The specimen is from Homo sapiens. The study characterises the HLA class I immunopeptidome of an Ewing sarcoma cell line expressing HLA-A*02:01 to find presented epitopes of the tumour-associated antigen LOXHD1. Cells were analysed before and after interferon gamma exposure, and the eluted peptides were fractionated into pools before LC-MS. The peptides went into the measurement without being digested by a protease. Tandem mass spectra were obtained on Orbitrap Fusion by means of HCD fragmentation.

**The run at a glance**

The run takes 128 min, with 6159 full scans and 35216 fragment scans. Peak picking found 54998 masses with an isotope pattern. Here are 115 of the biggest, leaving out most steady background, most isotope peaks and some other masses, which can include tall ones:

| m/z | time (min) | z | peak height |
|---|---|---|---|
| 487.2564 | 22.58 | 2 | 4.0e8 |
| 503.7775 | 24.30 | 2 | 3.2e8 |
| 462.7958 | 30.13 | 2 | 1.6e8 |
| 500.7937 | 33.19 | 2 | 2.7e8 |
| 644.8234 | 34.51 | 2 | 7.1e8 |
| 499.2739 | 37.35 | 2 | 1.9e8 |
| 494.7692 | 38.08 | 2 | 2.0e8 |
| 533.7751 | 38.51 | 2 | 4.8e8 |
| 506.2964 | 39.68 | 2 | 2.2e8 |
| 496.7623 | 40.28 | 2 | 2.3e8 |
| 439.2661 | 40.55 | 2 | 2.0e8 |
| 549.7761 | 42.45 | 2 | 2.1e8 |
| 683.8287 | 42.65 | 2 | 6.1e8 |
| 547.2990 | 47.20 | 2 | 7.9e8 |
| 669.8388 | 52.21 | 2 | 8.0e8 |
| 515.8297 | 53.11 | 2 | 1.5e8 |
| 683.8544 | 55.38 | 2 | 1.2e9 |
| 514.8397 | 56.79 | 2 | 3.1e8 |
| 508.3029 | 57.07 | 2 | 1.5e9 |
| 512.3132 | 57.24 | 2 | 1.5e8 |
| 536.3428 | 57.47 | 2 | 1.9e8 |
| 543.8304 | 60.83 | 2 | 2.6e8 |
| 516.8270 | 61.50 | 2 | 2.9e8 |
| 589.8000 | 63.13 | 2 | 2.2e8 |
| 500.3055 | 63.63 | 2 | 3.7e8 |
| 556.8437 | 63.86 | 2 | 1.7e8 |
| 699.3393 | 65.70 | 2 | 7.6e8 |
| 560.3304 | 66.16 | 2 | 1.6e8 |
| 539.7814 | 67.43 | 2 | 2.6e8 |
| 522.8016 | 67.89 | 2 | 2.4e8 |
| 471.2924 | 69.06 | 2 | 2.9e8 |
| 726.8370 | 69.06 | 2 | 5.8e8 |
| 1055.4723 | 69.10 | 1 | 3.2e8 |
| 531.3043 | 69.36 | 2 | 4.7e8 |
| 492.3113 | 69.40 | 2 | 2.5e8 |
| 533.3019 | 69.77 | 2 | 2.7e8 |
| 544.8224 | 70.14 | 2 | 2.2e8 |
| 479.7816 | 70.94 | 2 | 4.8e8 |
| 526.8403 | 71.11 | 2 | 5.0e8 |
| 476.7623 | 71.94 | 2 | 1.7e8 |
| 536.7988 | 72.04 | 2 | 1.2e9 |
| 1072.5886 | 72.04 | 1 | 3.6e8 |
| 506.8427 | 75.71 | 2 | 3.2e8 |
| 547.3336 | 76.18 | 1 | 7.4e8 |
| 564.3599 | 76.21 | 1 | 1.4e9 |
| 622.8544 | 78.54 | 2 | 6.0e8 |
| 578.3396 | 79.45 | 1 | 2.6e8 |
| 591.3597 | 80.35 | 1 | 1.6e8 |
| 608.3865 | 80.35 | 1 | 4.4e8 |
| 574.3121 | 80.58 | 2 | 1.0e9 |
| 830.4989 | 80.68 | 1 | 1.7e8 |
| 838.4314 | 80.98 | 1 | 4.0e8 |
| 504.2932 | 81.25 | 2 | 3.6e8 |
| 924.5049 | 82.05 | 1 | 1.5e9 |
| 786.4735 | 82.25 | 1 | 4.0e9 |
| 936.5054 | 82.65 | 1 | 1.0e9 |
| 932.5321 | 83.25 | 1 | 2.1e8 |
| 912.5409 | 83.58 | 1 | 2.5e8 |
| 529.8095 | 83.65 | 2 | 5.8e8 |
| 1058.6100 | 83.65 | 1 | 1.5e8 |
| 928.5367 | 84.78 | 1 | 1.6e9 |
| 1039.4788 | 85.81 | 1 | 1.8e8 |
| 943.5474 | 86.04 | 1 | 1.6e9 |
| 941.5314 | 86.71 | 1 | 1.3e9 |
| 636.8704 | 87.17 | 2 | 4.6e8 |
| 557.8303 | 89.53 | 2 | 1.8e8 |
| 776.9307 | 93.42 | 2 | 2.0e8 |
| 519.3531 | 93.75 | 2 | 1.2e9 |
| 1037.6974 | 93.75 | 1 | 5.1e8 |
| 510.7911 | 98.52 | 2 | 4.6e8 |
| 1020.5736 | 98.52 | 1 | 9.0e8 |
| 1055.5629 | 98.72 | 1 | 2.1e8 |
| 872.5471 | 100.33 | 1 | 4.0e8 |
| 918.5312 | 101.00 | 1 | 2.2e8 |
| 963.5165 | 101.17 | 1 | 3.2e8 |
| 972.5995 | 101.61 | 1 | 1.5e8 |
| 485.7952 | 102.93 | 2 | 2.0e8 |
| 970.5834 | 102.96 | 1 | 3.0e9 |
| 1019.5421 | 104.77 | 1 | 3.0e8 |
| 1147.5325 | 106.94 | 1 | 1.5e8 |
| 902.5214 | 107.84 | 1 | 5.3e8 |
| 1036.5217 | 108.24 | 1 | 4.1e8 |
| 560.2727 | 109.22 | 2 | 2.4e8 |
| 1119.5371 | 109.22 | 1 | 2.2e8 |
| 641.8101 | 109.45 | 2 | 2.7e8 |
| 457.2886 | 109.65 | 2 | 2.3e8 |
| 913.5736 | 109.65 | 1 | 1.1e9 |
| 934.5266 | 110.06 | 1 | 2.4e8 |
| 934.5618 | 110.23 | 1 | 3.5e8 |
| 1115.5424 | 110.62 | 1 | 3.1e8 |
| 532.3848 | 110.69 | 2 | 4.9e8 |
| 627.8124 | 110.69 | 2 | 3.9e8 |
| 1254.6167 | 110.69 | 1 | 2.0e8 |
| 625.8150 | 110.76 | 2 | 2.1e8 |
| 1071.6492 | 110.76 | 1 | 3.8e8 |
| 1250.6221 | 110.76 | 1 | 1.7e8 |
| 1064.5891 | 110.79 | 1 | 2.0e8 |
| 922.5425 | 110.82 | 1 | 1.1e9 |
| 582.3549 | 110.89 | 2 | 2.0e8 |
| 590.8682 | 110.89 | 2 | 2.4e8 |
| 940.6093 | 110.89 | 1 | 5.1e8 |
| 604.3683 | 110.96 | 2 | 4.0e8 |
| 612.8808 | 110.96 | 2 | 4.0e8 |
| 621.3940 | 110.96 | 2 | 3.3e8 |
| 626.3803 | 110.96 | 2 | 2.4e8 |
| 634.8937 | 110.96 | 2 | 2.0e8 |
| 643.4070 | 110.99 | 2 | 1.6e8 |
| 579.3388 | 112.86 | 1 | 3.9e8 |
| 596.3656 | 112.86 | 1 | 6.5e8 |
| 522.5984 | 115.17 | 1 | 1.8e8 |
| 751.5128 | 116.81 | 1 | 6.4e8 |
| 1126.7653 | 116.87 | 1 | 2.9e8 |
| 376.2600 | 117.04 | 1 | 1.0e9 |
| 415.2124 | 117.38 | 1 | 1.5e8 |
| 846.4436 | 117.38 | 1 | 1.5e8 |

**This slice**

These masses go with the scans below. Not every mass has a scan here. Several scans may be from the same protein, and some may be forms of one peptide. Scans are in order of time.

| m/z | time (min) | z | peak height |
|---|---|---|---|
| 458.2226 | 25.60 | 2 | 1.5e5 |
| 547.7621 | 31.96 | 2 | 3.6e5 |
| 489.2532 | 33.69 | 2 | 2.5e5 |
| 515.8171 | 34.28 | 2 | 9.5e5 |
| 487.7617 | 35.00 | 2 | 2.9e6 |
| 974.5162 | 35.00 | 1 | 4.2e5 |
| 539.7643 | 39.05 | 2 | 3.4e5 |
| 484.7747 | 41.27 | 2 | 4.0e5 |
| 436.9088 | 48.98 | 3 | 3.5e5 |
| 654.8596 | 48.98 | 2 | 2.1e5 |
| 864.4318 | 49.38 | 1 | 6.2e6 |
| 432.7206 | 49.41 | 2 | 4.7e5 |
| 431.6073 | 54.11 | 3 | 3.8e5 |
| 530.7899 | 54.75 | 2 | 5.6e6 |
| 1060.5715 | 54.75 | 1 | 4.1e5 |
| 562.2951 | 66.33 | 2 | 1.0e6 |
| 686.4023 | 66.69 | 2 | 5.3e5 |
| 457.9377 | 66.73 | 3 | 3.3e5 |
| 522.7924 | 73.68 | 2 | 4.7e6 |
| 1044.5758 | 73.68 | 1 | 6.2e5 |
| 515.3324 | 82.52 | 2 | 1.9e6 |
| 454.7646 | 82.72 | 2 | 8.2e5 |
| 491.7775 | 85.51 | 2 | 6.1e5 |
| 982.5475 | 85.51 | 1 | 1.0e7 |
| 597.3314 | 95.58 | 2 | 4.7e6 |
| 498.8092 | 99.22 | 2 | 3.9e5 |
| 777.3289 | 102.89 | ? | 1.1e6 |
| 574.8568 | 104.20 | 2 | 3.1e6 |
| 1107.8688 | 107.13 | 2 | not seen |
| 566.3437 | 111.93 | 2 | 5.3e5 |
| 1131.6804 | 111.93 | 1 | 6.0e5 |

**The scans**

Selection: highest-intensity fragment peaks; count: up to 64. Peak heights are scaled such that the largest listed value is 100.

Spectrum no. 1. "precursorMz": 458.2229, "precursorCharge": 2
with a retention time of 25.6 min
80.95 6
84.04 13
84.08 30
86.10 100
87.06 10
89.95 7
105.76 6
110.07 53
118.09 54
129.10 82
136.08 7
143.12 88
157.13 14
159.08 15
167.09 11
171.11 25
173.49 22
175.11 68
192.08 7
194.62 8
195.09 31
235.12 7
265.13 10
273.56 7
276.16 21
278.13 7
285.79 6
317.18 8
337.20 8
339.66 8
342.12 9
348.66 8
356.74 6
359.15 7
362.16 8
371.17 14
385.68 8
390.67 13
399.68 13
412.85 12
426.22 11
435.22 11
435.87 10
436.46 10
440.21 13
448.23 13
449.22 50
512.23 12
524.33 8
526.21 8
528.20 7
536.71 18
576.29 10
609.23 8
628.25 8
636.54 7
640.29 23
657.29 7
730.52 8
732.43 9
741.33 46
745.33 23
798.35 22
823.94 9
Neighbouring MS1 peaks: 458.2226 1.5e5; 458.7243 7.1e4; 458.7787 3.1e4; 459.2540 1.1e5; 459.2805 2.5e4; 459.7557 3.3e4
Peptide matches:
#1 GLGHM(ox)QTGV (98%)
Annotated peaks: 118.09 = y1 +V | 175.11 = y2 +G | 276.16 = y3 +T | 745.33 = y7 | 171.11 = b2 +GL | 512.23 = b5 +GHM(ox) | 640.29 = b6 +Q | 741.33 = b7 +T | 371.17 = b7++ | 798.35 = b8 +G | 399.68 = b8++ | 448.23 = b5-CH4SO | 362.16 = b7-H2O++ | 390.67 = b8-H2O++ | 143.12 = a2 | 426.22 = precursor-CH4SO++ | 449.22 = precursor-H2O++ | 159.08 = int(TG) | 167.09 = int(GH-CO) | 195.09 = int(GH) | 342.12 = int(GHM(ox)) | 84.04 = immonium Q-NH3 | 86.10 = immonium L/I | 110.07 = immonium H

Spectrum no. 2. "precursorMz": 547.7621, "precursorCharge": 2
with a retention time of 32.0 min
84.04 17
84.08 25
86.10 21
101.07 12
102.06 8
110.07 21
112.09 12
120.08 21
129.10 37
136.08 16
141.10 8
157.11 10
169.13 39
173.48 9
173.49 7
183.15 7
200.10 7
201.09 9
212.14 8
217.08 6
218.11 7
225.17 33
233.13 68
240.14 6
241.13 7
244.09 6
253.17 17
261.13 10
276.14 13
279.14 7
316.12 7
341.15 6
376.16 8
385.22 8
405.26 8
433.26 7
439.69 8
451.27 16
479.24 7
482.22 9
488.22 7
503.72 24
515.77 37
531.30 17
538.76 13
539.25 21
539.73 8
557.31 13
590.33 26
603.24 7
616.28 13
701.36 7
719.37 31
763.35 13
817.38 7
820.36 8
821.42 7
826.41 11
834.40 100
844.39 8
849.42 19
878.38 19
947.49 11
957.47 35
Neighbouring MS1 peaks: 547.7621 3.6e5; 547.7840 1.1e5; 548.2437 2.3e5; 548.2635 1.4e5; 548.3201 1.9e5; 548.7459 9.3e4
Peptide matches:
#1 M(ox)IDETRNSL (99%)
Annotated peaks: 590.33 = y5 | 719.37 = y6 +E | 834.40 = y7 +D | 947.49 = y8 +I | 261.13 = b2 +M(ox)I | 376.16 = b3 +D | 482.22 = b8++ | 701.36 = y6-H2O | 817.38 = y7-NH3 | 233.13 = a2 | 515.77 = precursor-CH4SO++ | 538.76 = precursor-H2O++ | 539.25 = precursor-NH3++ | 84.04 = immonium E-H2O | 86.10 = immonium L/I | 102.06 = immonium E | 112.09 = immonium R-NH3
Likely interfering peptide: KM(ox)PDQFDQA (2+), giving 218.11 = y2 | 276.14 = b2 | 488.22 = b4 | 616.28 = b5 | 763.35 = b6 | 820.36 = y7 | 878.38 = b7

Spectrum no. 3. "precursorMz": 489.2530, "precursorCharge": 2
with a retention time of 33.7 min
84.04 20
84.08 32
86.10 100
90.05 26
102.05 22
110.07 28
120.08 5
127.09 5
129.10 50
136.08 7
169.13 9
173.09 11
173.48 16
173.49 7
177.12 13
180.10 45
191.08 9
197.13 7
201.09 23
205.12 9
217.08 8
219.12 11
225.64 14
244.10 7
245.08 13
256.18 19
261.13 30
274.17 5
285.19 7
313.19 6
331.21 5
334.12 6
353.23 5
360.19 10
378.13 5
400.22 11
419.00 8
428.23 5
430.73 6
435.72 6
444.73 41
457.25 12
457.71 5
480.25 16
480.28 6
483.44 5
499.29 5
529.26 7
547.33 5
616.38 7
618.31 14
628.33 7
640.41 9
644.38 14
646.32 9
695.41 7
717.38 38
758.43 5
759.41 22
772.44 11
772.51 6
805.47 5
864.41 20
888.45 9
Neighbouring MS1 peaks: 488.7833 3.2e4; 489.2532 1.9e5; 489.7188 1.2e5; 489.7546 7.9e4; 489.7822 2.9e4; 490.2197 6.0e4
Peptide matches:
#1 IM(ox)VKGVDEA (99%)
Annotated peaks: 90.05 = y1 +A | 334.12 = y3 +DE | 618.31 = y6 +KGV | 717.38 = y7 +V | 864.41 = y8 +M(ox) | 261.13 = b2 +IM(ox) | 360.19 = b3 +V | 644.38 = b6 +KGV | 759.41 = b7 +D | 888.45 = b8 +E | 444.73 = b8++ | 201.09 = y2-H2O | 197.13 = b2-CH4SO | 695.41 = b7-CH4SO | 435.72 = b8-H2O++ | 616.38 = a6 | 457.25 = precursor-CH4SO++ | 480.25 = precursor-H2O++ | 217.08 = int(DE-CO) | 245.08 = int(DE) | 285.19 = int(VKG) | 400.22 = int(KGVD) | 84.04 = immonium E-H2O | 84.08 = immonium K-NH3 | 86.10 = immonium L/I | 102.05 = immonium E

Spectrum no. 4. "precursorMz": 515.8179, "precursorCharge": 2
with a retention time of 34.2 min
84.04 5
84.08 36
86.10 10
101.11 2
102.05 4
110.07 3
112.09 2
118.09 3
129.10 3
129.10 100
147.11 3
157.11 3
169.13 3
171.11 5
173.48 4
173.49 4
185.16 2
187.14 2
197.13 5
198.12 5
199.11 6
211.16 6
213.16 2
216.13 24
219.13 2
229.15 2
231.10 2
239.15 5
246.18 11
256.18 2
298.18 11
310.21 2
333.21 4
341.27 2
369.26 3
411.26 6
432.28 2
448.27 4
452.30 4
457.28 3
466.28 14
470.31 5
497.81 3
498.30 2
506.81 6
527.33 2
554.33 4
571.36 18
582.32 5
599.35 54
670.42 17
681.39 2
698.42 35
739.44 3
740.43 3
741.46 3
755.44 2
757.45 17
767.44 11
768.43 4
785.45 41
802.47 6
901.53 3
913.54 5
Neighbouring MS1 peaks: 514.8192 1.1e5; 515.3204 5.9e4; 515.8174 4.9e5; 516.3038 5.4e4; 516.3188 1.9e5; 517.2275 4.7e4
Peptide matches:
#1 RVITEVSKV (99%)
Annotated peaks: 118.09 = y1 +V | 246.18 = y2 +K | 333.21 = y3 +S | 432.28 = y4 +V | 256.18 = b2 +RV | 369.26 = b3 +I | 470.31 = b4 +T | 599.35 = b5 +E | 698.42 = b6 +V | 785.45 = b7 +S | 913.54 = b8 +K | 457.28 = b8++ | 229.15 = y2-NH3 | 239.15 = b2-NH3 | 452.30 = b4-H2O | 582.32 = b5-NH3 | 681.39 = b6-NH3 | 767.44 = b7-H2O | 768.43 = b7-NH3 | 448.27 = b8-H2O++ | 341.27 = a3 | 571.36 = a5 | 670.42 = a6 | 757.45 = a7 | 506.81 = precursor-H2O++ | 185.16 = int(VI-CO) | 198.12 = int(SK-H2O) | 213.16 = int(VI) | 216.13 = int(SK) | 231.10 = int(TE) | 84.04 = immonium E-H2O | 84.08 = immonium K-NH3 | 86.10 = immonium L/I | 101.11 = immonium K | 102.05 = immonium E | 112.09 = immonium R-NH3

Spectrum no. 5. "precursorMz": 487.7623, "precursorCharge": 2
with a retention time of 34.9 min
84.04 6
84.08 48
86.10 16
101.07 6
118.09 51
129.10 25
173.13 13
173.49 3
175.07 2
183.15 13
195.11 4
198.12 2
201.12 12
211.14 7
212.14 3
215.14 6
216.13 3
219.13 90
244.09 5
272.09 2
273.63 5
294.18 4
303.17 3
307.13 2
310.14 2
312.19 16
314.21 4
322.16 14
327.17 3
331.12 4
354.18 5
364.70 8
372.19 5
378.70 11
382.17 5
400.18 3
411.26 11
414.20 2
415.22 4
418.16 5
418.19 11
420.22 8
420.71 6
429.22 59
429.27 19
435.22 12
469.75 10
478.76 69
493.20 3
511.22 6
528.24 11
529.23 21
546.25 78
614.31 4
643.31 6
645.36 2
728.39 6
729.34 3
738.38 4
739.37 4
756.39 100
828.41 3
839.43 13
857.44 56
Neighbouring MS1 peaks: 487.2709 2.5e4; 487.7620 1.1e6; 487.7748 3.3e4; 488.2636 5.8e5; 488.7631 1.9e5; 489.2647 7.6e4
Peptide matches:
#1 KSSDQPLTV (99%)
Annotated peaks: 118.09 = y1 +V | 219.13 = y2 +T | 429.27 = y4 +PL | 216.13 = b2 +KS | 303.17 = b3 +S | 418.19 = b4 +D | 546.25 = b5 +Q | 273.63 = b5++ | 643.31 = b6 +P | 322.16 = b6++ | 756.39 = b7 +L | 378.70 = b7++ | 857.44 = b8 +T | 429.22 = b8++ | 201.12 = y2-H2O | 314.21 = y3-H2O | 411.26 = y4-H2O | 828.41 = y8-H2O | 198.12 = b2-H2O | 400.18 = b4-H2O | 528.24 = b5-H2O | 529.23 = b5-NH3 | 738.38 = b7-H2O | 739.37 = b7-NH3 | 839.43 = b8-H2O | 420.22 = b8-H2O++ | 420.71 = b8-NH3++ | 728.39 = a7 | 478.76 = precursor-H2O++ | 175.07 = int(SS) | 183.15 = int(PL-CO) | 211.14 = int(PL) | 215.14 = int(LT) | 244.09 = int(DQ) | 294.18 = int(PLT-H2O) | 312.19 = int(PLT) | 331.12 = int(SDQ) | 418.16 = int(SSDQ) | 84.04 = immonium Q-NH3 | 84.08 = immonium K-NH3 | 86.10 = immonium L/I | 101.07 = immonium Q

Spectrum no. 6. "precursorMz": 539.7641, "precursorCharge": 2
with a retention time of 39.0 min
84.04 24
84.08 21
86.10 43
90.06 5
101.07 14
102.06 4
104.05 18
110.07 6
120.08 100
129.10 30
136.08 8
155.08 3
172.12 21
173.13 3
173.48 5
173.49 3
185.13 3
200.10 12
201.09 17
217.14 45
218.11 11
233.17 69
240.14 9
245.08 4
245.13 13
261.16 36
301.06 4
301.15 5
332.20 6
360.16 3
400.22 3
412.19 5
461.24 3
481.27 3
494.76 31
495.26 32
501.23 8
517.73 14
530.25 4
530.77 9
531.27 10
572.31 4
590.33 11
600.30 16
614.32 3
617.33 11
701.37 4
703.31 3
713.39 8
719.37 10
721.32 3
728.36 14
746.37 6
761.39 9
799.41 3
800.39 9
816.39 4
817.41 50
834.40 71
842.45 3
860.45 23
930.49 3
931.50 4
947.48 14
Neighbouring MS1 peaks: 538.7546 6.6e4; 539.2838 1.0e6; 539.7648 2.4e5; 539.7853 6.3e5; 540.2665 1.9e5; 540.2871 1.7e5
Relative to scan 2, the neutral mass is about 16.00 Da lighter. Shared peaks include scan 2's y5, y6, y7 and y8. Shifted by that mass: that scan's b2 to 245.13, b3 to 360.16.
Peptide matches:
#1 MIDETRNSL (99%)
Annotated peaks: 590.33 = y5 | 719.37 = y6 +E | 834.40 = y7 +D | 947.48 = y8 +I | 245.13 = b2 +MI | 360.16 = b3 +D | 701.37 = y6-H2O | 816.39 = y7-H2O | 217.14 = a2 | 84.04 = immonium E-H2O | 86.10 = immonium L/I | 102.06 = immonium E | 104.05 = immonium M
Likely interfering peptide: FLAEKGDVQA (2+), giving 90.06 = y1 | 218.11 = y2 | 261.16 = b2 | 332.20 = b3 | 461.24 = b4 | 617.33 = y6 | 746.37 = y7 | 761.39 = b7 | 817.41 = y8 | 860.45 = b8 | 930.49 = y9

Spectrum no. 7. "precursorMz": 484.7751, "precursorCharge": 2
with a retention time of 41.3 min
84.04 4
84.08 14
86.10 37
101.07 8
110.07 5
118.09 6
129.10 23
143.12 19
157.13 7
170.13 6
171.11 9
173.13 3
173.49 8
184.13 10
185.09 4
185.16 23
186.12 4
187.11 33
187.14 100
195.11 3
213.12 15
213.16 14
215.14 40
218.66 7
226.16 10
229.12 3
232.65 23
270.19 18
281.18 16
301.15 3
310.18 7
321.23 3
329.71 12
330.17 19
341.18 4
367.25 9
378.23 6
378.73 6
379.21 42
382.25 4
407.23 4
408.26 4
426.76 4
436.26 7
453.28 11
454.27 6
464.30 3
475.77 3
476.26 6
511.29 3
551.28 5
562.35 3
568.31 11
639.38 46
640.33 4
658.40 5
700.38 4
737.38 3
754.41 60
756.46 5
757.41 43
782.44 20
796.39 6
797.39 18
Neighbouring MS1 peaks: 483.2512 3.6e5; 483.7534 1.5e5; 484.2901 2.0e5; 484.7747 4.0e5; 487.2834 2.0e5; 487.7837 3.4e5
Peptide matches:
#1 TLDPKLNPA (99%)
Annotated peaks: 187.11 = y2 +PA | 301.15 = y3 +N | 639.38 = y6 +PKL | 754.41 = y7 +D | 215.14 = b2 +TL | 330.17 = b3 +D | 782.44 = b7 | 737.38 = y7-NH3 | 187.14 = a2 | 475.77 = precursor-H2O++ | 476.26 = precursor-NH3++ | 226.16 = int(PK) | 229.12 = int(LD) | 341.18 = int(DPK) | 453.28 = int(PKLN) | 454.27 = int(LDPK) | 84.08 = immonium K-NH3 | 86.10 = immonium L/I

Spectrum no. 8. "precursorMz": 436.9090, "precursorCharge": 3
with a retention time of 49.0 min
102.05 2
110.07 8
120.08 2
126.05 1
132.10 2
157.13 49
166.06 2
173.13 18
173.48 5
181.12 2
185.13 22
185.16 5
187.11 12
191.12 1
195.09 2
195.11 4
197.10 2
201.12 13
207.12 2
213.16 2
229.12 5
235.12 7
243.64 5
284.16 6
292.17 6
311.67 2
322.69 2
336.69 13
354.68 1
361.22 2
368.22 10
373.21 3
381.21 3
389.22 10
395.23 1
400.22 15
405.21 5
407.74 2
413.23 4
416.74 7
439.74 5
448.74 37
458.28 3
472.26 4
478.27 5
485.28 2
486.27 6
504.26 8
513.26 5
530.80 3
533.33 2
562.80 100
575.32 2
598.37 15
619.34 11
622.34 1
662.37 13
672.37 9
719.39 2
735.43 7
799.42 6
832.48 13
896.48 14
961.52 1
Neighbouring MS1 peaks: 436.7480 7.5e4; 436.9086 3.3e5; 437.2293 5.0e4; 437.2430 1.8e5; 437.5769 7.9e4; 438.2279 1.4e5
Peptide matches:
#1 ALVEPHGRIM(ox)GL (99%)
Annotated peaks: 132.10 = y1 +L | 662.37 = y6 | 799.42 = y7 +H | 400.22 = y7++ | 896.48 = y8 +P | 448.74 = y8++ | 513.26 = y9++ +E | 562.80 = y10++ +V | 619.34 = y11++ +L | 413.23 = y11+++ | 185.13 = b2 +AL | 598.37 = y6-CH4SO | 735.43 = y7-CH4SO | 368.22 = y7-CH4SO++ | 832.48 = y8-CH4SO | 416.74 = y8-CH4SO++ | 961.52 = y9-CH4SO | 504.26 = y9-H2O++ | 530.80 = y10-CH4SO++ | 395.23 = b4-H2O | 157.13 = a2 | 185.16 = int(LV-CO) | 195.09 = int(HG) | 201.12 = int(VE-CO) | 207.12 = int(PH-CO) | 213.16 = int(LV) | 229.12 = int(VE) | 235.12 = int(PH) | 102.05 = immonium E | 110.07 = immonium H

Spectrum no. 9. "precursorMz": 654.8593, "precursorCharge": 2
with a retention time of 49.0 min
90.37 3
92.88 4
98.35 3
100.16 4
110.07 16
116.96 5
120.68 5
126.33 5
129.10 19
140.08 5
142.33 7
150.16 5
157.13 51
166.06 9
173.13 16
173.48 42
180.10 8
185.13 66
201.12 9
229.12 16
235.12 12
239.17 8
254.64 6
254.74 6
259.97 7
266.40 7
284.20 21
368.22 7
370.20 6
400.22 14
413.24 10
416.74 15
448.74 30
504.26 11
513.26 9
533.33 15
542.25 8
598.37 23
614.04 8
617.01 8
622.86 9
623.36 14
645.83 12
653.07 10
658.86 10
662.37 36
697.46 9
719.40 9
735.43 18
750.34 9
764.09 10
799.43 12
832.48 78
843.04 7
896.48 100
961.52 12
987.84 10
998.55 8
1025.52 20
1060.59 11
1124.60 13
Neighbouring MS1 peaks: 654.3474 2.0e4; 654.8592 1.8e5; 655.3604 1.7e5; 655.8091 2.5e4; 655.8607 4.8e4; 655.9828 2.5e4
The same neutral mass as scan 8, in a different charge state and at about the same time. Recurring here: that scan's b2, y6, y7, y7++, y8, y8++ and y9++.
Peptide matches:
#1 ALVEPHGRIM(ox)GL (90%)
Annotated peaks: 662.37 = y6 | 799.43 = y7 +H | 400.22 = y7++ | 896.48 = y8 +P | 448.74 = y8++ | 1025.52 = y9 +E | 513.26 = y9++ | 185.13 = b2 +AL | 284.20 = b3 +V | 413.24 = b4 +E | 598.37 = y6-CH4SO | 735.43 = y7-CH4SO | 368.22 = y7-CH4SO++ | 832.48 = y8-CH4SO | 416.74 = y8-CH4SO++ | 961.52 = y9-CH4SO | 504.26 = y9-H2O++ | 1060.59 = y10-CH4SO | 157.13 = a2 | 622.86 = precursor-CH4SO++ | 201.12 = int(VE-CO) | 229.12 = int(VE) | 235.12 = int(PH) | 110.07 = immonium H

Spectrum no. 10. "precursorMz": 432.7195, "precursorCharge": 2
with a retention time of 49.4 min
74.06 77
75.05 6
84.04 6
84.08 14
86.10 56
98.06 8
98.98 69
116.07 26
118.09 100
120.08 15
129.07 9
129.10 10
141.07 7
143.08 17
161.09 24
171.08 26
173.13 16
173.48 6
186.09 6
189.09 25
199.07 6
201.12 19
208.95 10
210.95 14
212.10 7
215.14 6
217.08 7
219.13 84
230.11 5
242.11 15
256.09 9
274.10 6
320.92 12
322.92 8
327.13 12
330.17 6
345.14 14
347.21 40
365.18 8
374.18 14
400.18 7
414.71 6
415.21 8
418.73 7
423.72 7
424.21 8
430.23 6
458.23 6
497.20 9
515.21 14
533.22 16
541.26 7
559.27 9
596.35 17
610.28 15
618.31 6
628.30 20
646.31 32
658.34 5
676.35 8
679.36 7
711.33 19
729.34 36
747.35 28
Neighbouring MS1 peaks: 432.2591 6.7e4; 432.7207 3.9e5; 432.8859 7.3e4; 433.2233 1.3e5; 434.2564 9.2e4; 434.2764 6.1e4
Peptide matches:
#1 STAGTDITV (99%)
Annotated peaks: 118.09 = y1 +V | 219.13 = y2 +T | 676.35 = y7 | 189.09 = b2 +ST | 533.22 = b6 | 646.31 = b7 +I | 747.35 = b8 +T | 201.12 = y2-H2O | 658.34 = y7-H2O | 171.08 = b2-H2O | 242.11 = b3-H2O | 400.18 = b5-H2O | 515.21 = b6-H2O | 628.30 = b7-H2O | 729.34 = b8-H2O | 161.09 = a2 | 618.31 = a7 | 423.72 = precursor-H2O++ | 129.07 = int(AG) | 199.07 = int(TD-H2O) | 212.10 = int(TAG-H2O) | 215.14 = int(IT) | 217.08 = int(TD) | 230.11 = int(TAG) | 256.09 = int(GTD-H2O) | 274.10 = int(GTD) | 330.17 = int(TDI) | 345.14 = int(AGTD) | 74.06 = immonium T | 86.10 = immonium L/I

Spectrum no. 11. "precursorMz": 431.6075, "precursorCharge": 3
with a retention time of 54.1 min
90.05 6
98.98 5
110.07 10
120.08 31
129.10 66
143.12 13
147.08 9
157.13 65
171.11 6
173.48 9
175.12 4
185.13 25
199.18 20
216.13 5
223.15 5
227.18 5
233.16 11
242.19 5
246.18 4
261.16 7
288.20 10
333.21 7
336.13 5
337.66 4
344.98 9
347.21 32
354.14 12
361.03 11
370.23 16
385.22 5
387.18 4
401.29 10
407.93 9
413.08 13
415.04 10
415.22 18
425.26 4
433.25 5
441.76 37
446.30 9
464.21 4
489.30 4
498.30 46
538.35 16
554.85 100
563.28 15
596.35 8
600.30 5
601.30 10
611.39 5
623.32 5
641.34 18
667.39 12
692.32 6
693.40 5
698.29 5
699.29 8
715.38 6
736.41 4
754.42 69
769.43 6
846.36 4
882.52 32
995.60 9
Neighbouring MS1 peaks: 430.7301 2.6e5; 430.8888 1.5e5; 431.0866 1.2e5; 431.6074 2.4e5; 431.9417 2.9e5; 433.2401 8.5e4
Peptide matches:
#1 ALILKSEHIRL (99%)
Annotated peaks: 288.20 = y2 +RL | 401.29 = y3 +I | 538.35 = y4 +H | 667.39 = y5 +E | 754.42 = y6 +S | 882.52 = y7 +K | 441.76 = y7++ | 995.60 = y8 +L | 498.30 = y8++ | 554.85 = y9++ +I | 370.23 = y9+++ | 611.39 = y10++ +L | 407.93 = y10+++ | 185.13 = b2 +AL | 736.41 = y6-H2O | 433.25 = y7-NH3++ | 489.30 = y8-H2O++ | 157.13 = a2 | 199.18 = int(LI-CO) | 216.13 = int(KS) | 227.18 = int(LI) | 242.19 = int(LK) | 336.13 = int(SEH-H2O) | 354.14 = int(SEH) | 110.07 = immonium H

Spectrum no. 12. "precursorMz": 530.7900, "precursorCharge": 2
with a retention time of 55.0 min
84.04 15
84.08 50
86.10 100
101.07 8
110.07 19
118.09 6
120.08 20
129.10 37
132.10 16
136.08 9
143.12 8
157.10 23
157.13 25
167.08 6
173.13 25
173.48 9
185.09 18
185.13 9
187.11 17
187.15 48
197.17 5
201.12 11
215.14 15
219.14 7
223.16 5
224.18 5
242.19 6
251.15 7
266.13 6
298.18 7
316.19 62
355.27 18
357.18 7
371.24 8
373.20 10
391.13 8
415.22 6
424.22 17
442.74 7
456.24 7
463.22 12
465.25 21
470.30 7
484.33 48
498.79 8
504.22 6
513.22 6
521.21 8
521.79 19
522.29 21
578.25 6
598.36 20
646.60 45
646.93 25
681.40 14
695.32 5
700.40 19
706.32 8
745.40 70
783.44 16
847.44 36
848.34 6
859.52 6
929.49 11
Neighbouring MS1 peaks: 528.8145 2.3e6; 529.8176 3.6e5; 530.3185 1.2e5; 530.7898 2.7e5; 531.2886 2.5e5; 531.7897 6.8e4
Peptide matches:
#1 KLLDQM(ox)PSL (99%)
Annotated peaks: 132.10 = y1 +L | 219.14 = y2 +S | 316.19 = y3 +P | 463.22 = y4 +M(ox) | 706.32 = y6 +DQ | 242.19 = b2 +KL | 355.27 = b3 +L | 470.30 = b4 +D | 598.36 = b5 +Q | 745.40 = b6 +M(ox) | 373.20 = b6++ | 929.49 = b8 +PS | 465.25 = b8++ | 201.12 = y2-H2O | 298.18 = y3-H2O | 224.18 = b2-H2O | 681.40 = b6-CH4SO | 456.24 = b8-H2O++ | 498.79 = precursor-CH4SO++ | 521.79 = precursor-H2O++ | 357.18 = int(LDQ) | 391.13 = int(DQM(ox)) | 504.22 = int(LDQM(ox)) | 84.04 = immonium Q-NH3 | 84.08 = immonium K-NH3 | 86.10 = immonium L/I | 101.07 = immonium Q | 522.29 = precursor-H2O++ 13C
Likely interfering peptide: TLM(ox)TDPVRL (2+), giving 215.14 = b2 | 484.33 = y4 | 578.25 = b5 | 700.40 = y6 | 847.44 = y7

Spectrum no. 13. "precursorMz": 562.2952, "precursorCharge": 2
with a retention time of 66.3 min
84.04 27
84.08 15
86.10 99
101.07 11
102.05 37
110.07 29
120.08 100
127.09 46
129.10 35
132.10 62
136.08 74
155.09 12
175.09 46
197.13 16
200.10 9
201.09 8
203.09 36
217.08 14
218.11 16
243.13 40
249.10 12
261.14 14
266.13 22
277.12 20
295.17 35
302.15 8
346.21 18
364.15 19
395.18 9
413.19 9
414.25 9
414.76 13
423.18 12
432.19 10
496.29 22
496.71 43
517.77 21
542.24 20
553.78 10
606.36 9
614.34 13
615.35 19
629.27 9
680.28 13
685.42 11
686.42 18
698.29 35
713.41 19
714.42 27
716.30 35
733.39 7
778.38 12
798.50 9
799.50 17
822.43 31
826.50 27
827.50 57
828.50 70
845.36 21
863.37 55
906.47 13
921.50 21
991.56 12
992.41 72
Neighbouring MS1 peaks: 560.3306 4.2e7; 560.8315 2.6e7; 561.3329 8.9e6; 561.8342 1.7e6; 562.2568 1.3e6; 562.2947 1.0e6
Peptide matches:
#1 AMVSEFLKQA (99%)
Annotated peaks: 218.11 = y2 +QA | 346.21 = y3 +K | 606.36 = y5 +FL | 822.43 = y7 +SE | 921.50 = y8 +V | 203.09 = b2 +AM | 302.15 = b3 +V | 778.38 = b7 | 906.47 = b8 +K | 517.77 = b9++ +Q | 200.10 = y2-H2O | 201.09 = y2-NH3 | 175.09 = a2 | 553.78 = precursor-NH3++ | 364.15 = int(SEF) | 84.04 = immonium E-H2O | 84.08 = immonium K-NH3 | 86.10 = immonium L/I | 101.07 = immonium Q | 102.05 = immonium E | 120.08 = immonium F
Likely interfering peptide: HQFESSFEL (2+), giving 132.10 = y1 | 261.14 = y2 | 266.13 = b2 | 413.19 = b3 | 542.24 = b4 | 629.27 = b5 | 716.30 = b6 | 863.37 = b7 | 992.41 = b8

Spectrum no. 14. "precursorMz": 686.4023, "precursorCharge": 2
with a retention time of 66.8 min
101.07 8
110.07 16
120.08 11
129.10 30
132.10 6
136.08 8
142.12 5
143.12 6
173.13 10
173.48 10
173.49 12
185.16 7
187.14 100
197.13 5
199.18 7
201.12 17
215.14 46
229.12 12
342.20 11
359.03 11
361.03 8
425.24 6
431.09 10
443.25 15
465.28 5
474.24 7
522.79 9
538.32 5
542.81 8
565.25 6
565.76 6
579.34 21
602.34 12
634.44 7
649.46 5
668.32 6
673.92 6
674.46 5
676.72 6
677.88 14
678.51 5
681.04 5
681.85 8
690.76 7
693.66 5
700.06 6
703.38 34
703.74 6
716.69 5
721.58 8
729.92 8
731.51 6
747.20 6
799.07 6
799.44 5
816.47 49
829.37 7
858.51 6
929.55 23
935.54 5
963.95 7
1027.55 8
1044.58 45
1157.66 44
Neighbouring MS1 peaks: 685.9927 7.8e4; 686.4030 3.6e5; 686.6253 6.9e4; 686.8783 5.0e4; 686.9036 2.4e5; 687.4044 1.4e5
Peptide matches:
#1 TIIDILTKRNNA (99%)
Annotated peaks: 474.24 = y4 | 602.34 = y5 +K | 703.38 = y6 +T | 816.47 = y7 +L | 929.55 = y8 +I | 465.28 = y8++ | 1044.58 = y9 +D | 522.79 = y9++ | 1157.66 = y10 +I | 579.34 = y10++ | 215.14 = b2 +TI | 443.25 = b4 +ID | 799.44 = y7-NH3 | 1027.55 = y9-NH3 | 197.13 = b2-H2O | 425.24 = b4-H2O | 538.32 = b5-H2O | 187.14 = a2 | 677.88 = precursor-NH3++ | 201.12 = int(ID-CO) | 229.12 = int(ID) | 342.20 = int(IID)

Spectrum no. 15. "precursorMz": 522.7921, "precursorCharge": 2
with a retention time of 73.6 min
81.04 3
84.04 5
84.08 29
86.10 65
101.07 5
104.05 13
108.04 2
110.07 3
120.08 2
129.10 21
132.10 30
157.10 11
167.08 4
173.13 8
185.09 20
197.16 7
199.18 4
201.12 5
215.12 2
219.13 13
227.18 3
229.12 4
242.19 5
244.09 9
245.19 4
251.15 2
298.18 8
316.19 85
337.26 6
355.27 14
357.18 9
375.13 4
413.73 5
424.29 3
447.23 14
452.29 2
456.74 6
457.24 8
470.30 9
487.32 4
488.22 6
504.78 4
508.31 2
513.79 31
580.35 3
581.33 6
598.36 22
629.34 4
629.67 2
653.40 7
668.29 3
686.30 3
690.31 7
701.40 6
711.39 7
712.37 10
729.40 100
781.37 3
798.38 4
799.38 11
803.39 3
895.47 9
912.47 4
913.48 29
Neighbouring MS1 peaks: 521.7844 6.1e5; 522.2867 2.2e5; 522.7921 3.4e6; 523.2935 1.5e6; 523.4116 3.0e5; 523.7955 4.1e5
Against scan 12, the neutral mass is about 16.00 Da lighter. Shared peaks include that scan's b2, b3, b4, b5, y1, y2 and y3. Shifted by that mass, divided by the ion's charge: scan 12's b6 to 729.40, b8 to 913.48, b8++ to 457.24, y4 to 447.23, y6 to 690.31.
Peptide matches:
#1 KLLDQMPSL (99%)
Annotated peaks: 132.10 = y1 +L | 219.13 = y2 +S | 316.19 = y3 +P | 447.23 = y4 +M | 690.31 = y6 +DQ | 803.39 = y7 +L | 242.19 = b2 +KL | 355.27 = b3 +L | 470.30 = b4 +D | 598.36 = b5 +Q | 729.40 = b6 +M | 413.73 = b7++ +P | 913.48 = b8 +S | 457.24 = b8++ | 201.12 = y2-H2O | 298.18 = y3-H2O | 337.26 = b3-H2O | 452.29 = b4-H2O | 580.35 = b5-H2O | 581.33 = b5-NH3 | 711.39 = b6-H2O | 712.37 = b6-NH3 | 895.47 = b8-H2O | 701.40 = a6 | 513.79 = precursor-H2O++ | 157.10 = int(PS-CO) | 167.08 = int(PS-H2O) | 185.09 = int(PS) | 199.18 = int(LL-CO) | 227.18 = int(LL) | 229.12 = int(LD) | 244.09 = int(DQ) | 357.18 = int(LDQ) | 375.13 = int(DQM) | 488.22 = int(LDQM) | 84.04 = immonium Q-NH3 | 84.08 = immonium K-NH3 | 86.10 = immonium L/I | 101.07 = immonium Q | 104.05 = immonium M

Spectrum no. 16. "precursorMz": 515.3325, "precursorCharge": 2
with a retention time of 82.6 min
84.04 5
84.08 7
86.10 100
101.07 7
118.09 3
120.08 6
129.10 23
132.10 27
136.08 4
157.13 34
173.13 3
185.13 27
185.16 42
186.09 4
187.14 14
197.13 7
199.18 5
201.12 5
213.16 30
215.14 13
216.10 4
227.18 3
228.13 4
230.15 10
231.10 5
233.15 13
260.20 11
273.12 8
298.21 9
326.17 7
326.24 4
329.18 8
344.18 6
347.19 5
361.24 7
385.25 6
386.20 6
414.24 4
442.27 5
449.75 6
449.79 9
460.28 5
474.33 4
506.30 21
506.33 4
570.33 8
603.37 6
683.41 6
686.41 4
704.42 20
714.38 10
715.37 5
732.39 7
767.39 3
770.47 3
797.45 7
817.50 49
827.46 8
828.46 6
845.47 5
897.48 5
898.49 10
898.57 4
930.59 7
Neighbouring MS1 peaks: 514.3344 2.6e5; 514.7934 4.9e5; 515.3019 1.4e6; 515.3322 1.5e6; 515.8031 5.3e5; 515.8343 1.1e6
Peptide matches:
#1 VLLTELTKL (99%)
Annotated peaks: 132.10 = y1 +L | 260.20 = y2 +K | 361.24 = y3 +T | 474.33 = y4 +L | 603.37 = y5 +E | 704.42 = y6 +T | 817.50 = y7 +L | 930.59 = y8 +L | 213.16 = b2 +VL | 326.24 = b3 +L | 770.47 = b7 | 898.57 = b8 +K | 449.79 = b8++ | 686.41 = y6-H2O | 185.16 = a2 | 506.33 = precursor-H2O++ | 187.14 = int(LT-CO) | 197.13 = int(LT-H2O) | 199.18 = int(LL-CO) | 215.14 = int(LT) | 227.18 = int(LL) | 230.15 = int(TK) | 231.10 = int(TE) | 326.17 = int(LTE-H2O) | 344.18 = int(LTE) | 84.04 = immonium E-H2O | 84.08 = immonium K-NH3 | 86.10 = immonium L/I
Likely interfering peptide: ALLSGQLNTL (2+), giving 185.13 = b2 | 233.15 = y2 | 298.21 = b3 | 347.19 = y3 | 385.25 = b4 | 442.27 = b5 | 460.28 = y4 | 570.33 = b6 | 683.41 = b7 | 732.39 = y7 | 797.45 = b8 | 845.47 = y8 | 898.49 = b9

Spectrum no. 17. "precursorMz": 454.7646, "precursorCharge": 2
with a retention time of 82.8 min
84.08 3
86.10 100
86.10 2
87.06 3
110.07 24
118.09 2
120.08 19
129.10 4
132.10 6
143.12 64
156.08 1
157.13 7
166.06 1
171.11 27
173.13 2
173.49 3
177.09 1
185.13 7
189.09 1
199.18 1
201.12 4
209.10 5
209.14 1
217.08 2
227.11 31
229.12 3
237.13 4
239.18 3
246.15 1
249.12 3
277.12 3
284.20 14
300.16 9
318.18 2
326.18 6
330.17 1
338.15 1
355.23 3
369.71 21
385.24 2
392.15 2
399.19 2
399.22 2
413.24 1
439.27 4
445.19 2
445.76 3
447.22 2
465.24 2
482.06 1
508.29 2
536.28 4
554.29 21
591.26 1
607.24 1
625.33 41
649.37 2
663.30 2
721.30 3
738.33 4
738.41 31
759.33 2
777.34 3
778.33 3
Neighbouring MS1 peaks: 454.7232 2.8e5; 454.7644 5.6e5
Peptide matches:
#1 GLLADIVHA (99%)
Annotated peaks: 227.11 = y2 +HA | 326.18 = y3 +V | 439.27 = y4 +I | 554.29 = y5 +D | 625.33 = y6 +A | 738.41 = y7 +L | 369.71 = y7++ | 171.11 = b2 +GL | 284.20 = b3 +L | 355.23 = b4 +A | 209.10 = y2-H2O | 536.28 = y5-H2O | 143.12 = a2 | 445.76 = precursor-H2O++ | 157.13 = int(LA-CO) | 185.13 = int(LA) | 201.12 = int(DI-CO) | 209.14 = int(VH-CO) | 229.12 = int(DI) | 237.13 = int(VH) | 300.16 = int(LAD) | 399.22 = int(ADIV) | 413.24 = int(LLAD) | 465.24 = int(DIVH) | 86.10 = immonium L/I | 110.07 = immonium H

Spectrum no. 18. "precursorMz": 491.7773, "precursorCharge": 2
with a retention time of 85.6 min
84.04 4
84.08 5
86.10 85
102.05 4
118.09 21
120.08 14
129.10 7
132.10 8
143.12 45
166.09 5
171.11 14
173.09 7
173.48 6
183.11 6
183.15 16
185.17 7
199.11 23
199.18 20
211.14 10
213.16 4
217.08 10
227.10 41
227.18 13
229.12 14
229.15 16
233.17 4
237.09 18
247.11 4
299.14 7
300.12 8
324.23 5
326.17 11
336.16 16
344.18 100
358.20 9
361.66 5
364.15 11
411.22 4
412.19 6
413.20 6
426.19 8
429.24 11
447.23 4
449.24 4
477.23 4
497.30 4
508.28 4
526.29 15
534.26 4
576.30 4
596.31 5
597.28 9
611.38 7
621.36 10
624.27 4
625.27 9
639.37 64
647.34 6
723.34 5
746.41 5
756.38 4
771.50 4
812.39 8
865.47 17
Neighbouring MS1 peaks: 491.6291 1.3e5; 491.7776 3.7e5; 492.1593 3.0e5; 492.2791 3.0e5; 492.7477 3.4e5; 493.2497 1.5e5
Peptide matches:
#1 LLSDPIPEV (95%)
Annotated peaks: 118.09 = y1 +V | 344.18 = y3 +PE | 756.38 = y7 | 227.18 = b2 +LL | 429.24 = b4 +SD | 526.29 = b5 +P | 639.37 = b6 +I | 865.47 = b8 +PE | 229.12 = y2-H2O | 326.17 = y3-H2O | 411.22 = b4-H2O | 508.28 = b5-H2O | 621.36 = b6-H2O | 199.18 = a2 | 611.38 = a6 | 183.15 = int(PI-CO) | 199.11 = int(PE-CO) | 211.14 = int(PI) | 227.10 = int(PE) | 300.12 = int(SDP) | 413.20 = int(LSDP) | 84.04 = immonium E-H2O | 86.10 = immonium L/I | 102.05 = immonium E
Likely interfering peptide: GISEFIVM(ox)A (2+), giving 171.11 = b2 | 237.09 = y2 | 336.16 = y3 | 449.24 = y4 | 534.26 = b5 | 596.31 = y5 | 647.34 = b6 | 746.41 = b7 | 812.39 = y7

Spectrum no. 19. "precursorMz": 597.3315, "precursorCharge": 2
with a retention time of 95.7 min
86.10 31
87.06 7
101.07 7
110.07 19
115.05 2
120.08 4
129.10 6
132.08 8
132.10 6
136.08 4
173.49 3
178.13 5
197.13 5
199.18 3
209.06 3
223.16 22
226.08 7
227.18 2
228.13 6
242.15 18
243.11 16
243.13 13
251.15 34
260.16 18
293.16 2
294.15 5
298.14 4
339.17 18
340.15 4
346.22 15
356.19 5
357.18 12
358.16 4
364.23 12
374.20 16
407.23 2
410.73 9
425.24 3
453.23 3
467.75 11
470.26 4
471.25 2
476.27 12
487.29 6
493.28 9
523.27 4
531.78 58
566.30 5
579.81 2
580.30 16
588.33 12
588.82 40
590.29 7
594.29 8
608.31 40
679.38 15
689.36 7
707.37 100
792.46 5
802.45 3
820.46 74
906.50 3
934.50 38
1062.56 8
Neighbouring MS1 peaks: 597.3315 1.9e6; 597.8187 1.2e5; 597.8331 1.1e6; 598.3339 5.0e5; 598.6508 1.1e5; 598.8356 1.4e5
Peptide matches:
#1 HLIEDVLNQL (99%)
Annotated peaks: 132.10 = y1 +L | 260.16 = y2 +Q | 374.20 = y3 +N | 487.29 = y4 +L | 251.15 = b2 +HL | 364.23 = b3 +I | 493.28 = b4 +E | 608.31 = b5 +D | 707.37 = b6 +V | 820.46 = b7 +L | 410.73 = b7++ | 934.50 = b8 +N | 467.75 = b8++ | 1062.56 = b9 +Q | 531.78 = b9++ | 242.15 = y2-H2O | 243.13 = y2-NH3 | 356.19 = y3-H2O | 357.18 = y3-NH3 | 470.26 = y4-NH3 | 346.22 = b3-H2O | 590.29 = b5-H2O | 689.36 = b6-H2O | 802.45 = b7-H2O | 523.27 = b9-NH3++ | 223.16 = a2 | 679.38 = a6 | 792.46 = a7 | 906.50 = a8 | 588.33 = precursor-H2O++ | 588.82 = precursor-NH3++ | 199.18 = int(LI-CO) | 227.18 = int(LI) | 228.13 = int(LN) | 243.11 = int(NQ) | 340.15 = int(IED-H2O) | 358.16 = int(IED) | 471.25 = int(LIED) | 86.10 = immonium L/I | 87.06 = immonium N | 101.07 = immonium Q | 110.07 = immonium H

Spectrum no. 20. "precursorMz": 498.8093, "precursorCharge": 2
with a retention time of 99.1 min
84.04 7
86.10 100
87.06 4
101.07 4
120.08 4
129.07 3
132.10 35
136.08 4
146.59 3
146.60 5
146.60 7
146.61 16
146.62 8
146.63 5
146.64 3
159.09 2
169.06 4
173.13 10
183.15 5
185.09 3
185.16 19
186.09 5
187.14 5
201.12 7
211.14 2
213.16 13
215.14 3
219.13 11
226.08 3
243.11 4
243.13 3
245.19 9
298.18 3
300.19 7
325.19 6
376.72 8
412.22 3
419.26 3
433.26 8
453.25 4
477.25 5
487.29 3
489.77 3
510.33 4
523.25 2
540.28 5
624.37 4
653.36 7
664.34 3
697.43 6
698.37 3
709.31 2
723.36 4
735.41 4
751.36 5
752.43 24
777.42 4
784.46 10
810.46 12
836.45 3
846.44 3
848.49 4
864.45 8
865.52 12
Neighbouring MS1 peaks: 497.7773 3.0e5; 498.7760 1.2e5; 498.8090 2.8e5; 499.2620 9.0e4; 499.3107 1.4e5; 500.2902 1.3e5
Peptide matches:
#1 VISPLNQLL (99%)
Annotated peaks: 132.10 = y1 +L | 245.19 = y2 +L | 487.29 = y4 +NQ | 697.43 = y6 +PL | 784.46 = y7 +S | 213.16 = b2 +VI | 300.19 = b3 +S | 510.33 = b5 +PL | 624.37 = b6 +N | 752.43 = b7 +Q | 865.52 = b8 +L | 735.41 = b7-NH3 | 848.49 = b8-NH3 | 185.16 = a2 | 173.13 = int(IS-CO) | 183.15 = int(PL-CO) | 185.09 = int(SP) | 201.12 = int(IS) | 211.14 = int(PL) | 243.11 = int(NQ) | 298.18 = int(ISP) | 325.19 = int(PLN) | 412.22 = int(SPLN) | 453.25 = int(PLNQ) | 84.04 = immonium Q-NH3 | 86.10 = immonium L/I | 87.06 = immonium N | 101.07 = immonium Q

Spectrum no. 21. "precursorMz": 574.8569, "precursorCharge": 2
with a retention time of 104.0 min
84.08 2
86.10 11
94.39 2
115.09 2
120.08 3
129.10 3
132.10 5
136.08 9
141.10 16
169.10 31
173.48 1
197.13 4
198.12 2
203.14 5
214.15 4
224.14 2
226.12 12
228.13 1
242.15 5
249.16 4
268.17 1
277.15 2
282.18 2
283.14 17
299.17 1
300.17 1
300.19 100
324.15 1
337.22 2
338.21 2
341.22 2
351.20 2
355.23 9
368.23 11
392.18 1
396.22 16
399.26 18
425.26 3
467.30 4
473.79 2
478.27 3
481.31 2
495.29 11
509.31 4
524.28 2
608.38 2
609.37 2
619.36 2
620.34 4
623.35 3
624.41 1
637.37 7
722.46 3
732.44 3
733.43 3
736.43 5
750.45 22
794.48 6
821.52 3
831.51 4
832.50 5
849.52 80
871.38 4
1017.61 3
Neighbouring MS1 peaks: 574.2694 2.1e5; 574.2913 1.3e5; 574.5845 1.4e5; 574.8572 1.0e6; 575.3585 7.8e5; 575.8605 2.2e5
Peptide matches:
#1 QLLPQGIVPAL (99%)
Annotated peaks: 132.10 = y1 +L | 203.14 = y2 +A | 300.19 = y3 +P | 399.26 = y4 +V | 794.48 = y8 | 242.15 = b2 +QL | 355.23 = b3 +L | 637.37 = b6 +PQG | 750.45 = b7 +I | 849.52 = b8 +V | 1017.61 = b10 +PA | 282.18 = y3-H2O | 224.14 = b2-H2O | 337.22 = b3-H2O | 338.21 = b3-NH3 | 619.36 = b6-H2O | 620.34 = b6-NH3 | 732.44 = b7-H2O | 733.43 = b7-NH3 | 831.51 = b8-H2O | 832.50 = b8-NH3 | 214.15 = a2 | 609.37 = a6 | 722.46 = a7 | 821.52 = a8 | 141.10 = int(PA-CO) | 169.10 = int(PA) | 197.13 = int(VP) | 198.12 = int(PQ-CO) | 226.12 = int(PQ) | 268.17 = int(VPA) | 283.14 = int(PQG) | 299.17 = int(QGI) | 396.22 = int(LPQG) | 495.29 = int(PQGIV) | 86.10 = immonium L/I

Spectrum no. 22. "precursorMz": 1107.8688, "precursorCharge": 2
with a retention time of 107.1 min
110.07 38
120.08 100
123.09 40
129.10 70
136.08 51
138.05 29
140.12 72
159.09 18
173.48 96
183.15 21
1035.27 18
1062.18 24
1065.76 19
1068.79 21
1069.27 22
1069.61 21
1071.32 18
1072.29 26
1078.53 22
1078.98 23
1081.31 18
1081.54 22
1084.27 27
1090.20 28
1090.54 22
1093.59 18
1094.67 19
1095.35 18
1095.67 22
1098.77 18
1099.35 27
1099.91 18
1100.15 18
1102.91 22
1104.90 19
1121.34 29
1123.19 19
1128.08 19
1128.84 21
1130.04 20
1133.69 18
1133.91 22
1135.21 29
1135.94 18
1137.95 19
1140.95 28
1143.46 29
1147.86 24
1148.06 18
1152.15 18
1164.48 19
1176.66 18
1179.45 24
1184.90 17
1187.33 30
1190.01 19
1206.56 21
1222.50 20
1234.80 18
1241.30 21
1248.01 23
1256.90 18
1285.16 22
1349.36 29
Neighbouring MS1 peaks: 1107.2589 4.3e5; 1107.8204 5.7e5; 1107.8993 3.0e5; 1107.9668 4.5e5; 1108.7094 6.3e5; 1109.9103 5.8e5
Peptide matches: none found

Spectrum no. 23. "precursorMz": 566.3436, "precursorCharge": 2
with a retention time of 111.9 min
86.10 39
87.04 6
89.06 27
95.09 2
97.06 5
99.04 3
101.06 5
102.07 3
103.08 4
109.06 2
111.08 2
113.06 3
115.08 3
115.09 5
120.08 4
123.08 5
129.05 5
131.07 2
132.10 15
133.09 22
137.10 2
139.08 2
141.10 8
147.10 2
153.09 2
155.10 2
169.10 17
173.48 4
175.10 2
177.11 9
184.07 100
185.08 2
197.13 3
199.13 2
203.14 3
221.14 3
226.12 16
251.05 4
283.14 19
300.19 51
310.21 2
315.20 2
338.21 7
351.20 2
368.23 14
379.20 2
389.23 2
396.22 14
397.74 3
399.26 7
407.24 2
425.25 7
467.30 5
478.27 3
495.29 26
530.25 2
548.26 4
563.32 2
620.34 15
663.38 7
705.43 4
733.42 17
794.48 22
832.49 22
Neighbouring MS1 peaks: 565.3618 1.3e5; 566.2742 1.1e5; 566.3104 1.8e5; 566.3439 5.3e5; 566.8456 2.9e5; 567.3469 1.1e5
Compared with scan 21, the neutral mass is about 17.03 Da lighter. The peaks in common include that scan's y1, y2, y3, y4 and y8. Moved by the same mass: scan 21's b3 to 338.21, b6 to 620.34, b7 to 733.42, b8 to 832.49.
Peptide matches:
#1 (pyro)-QLLPQGIVPAL (99%)
Annotated peaks: 132.10 = y1 +L | 203.14 = y2 +A | 300.19 = y3 +P | 399.26 = y4 +V | 794.48 = y8 | 338.21 = b3 +(pyro)-QLL | 563.32 = b5 +PQ | 620.34 = b6 +G | 733.42 = b7 +I | 832.49 = b8 +V | 197.13 = a2 | 310.21 = a3 | 705.43 = a7 | 283.14 = int(PQG) | 396.22 = int(LPQG) | 495.29 = int(PQGIV) | 86.10 = immonium L/I

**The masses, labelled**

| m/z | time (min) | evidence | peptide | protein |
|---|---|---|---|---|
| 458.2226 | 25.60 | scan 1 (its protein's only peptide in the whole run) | GLGHM(ox)QTGV | CCNJ (rests on one peptide) |
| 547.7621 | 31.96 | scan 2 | M(ox)IDETRNSL | IMMT |
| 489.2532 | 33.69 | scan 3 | IM(ox)VKGVDEA | ANXA1 |
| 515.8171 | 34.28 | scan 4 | RVITEVSKV | EXT2 |
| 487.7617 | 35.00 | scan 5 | KSSDQPLTV | TPX2 |
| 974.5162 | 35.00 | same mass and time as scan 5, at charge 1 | KSSDQPLTV | TPX2 |
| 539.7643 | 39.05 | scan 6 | MIDETRNSL | IMMT |
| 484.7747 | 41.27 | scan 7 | TLDPKLNPA | HOOK1 |
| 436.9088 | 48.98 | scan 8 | ALVEPHGRIM(ox)GL | SHMT1 |
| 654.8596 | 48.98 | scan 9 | ALVEPHGRIM(ox)GL | SHMT1 |
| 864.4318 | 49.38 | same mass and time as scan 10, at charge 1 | STAGTDITV | SMU1 |
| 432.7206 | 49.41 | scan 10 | STAGTDITV | SMU1 |
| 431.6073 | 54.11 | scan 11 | ALILKSEHIRL | CENPE |
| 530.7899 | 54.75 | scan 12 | KLLDQM(ox)PSL | HERC5 |
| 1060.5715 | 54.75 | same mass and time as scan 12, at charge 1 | KLLDQM(ox)PSL | HERC5 |
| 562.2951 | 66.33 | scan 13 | AMVSEFLKQA | ANXA1 |
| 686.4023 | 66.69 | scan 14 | TIIDILTKRNNA | ANXA1 |
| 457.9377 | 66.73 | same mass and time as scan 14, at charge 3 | TIIDILTKRNNA | ANXA1 |
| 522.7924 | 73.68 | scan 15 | KLLDQMPSL | HERC5 |
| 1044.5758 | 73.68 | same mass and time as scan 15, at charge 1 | KLLDQMPSL | HERC5 |
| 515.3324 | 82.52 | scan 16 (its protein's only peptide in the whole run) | VLLTELTKL | SLC35A4 (rests on one peptide) |
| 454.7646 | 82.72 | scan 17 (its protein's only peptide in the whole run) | GLLADIVHA | CDKL3 (rests on one peptide) |
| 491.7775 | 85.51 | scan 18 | LLSDPIPEV | RPTOR |
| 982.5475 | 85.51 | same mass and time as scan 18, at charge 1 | LLSDPIPEV | RPTOR |
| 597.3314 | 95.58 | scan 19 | HLIEDVLNQL | HERC5 |
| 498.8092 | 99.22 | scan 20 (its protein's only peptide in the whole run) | VISPLNQLL | DNMBP (rests on one peptide) |
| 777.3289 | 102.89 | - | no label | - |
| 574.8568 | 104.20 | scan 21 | QLLPQGIVPAL | TMCO6 |
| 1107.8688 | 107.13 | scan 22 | no label | - |
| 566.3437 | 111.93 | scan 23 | (pyro)-QLLPQGIVPAL | TMCO6 |
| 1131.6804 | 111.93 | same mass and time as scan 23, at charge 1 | (pyro)-QLLPQGIVPAL | TMCO6 |

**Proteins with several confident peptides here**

- Scans 3, 13 and 14: 3 peptides of Annexin A1 (ANXA1, P04083). These scans cover residues 2-11 and 55-75 of its 346 residues.
- Scans 12, 15 and 19: 2 peptides of E3 ISG15--protein ligase HERC5 (HERC5, Q9UII4). These scans cover residues 689-698 and 795-803 of its 1024 residues.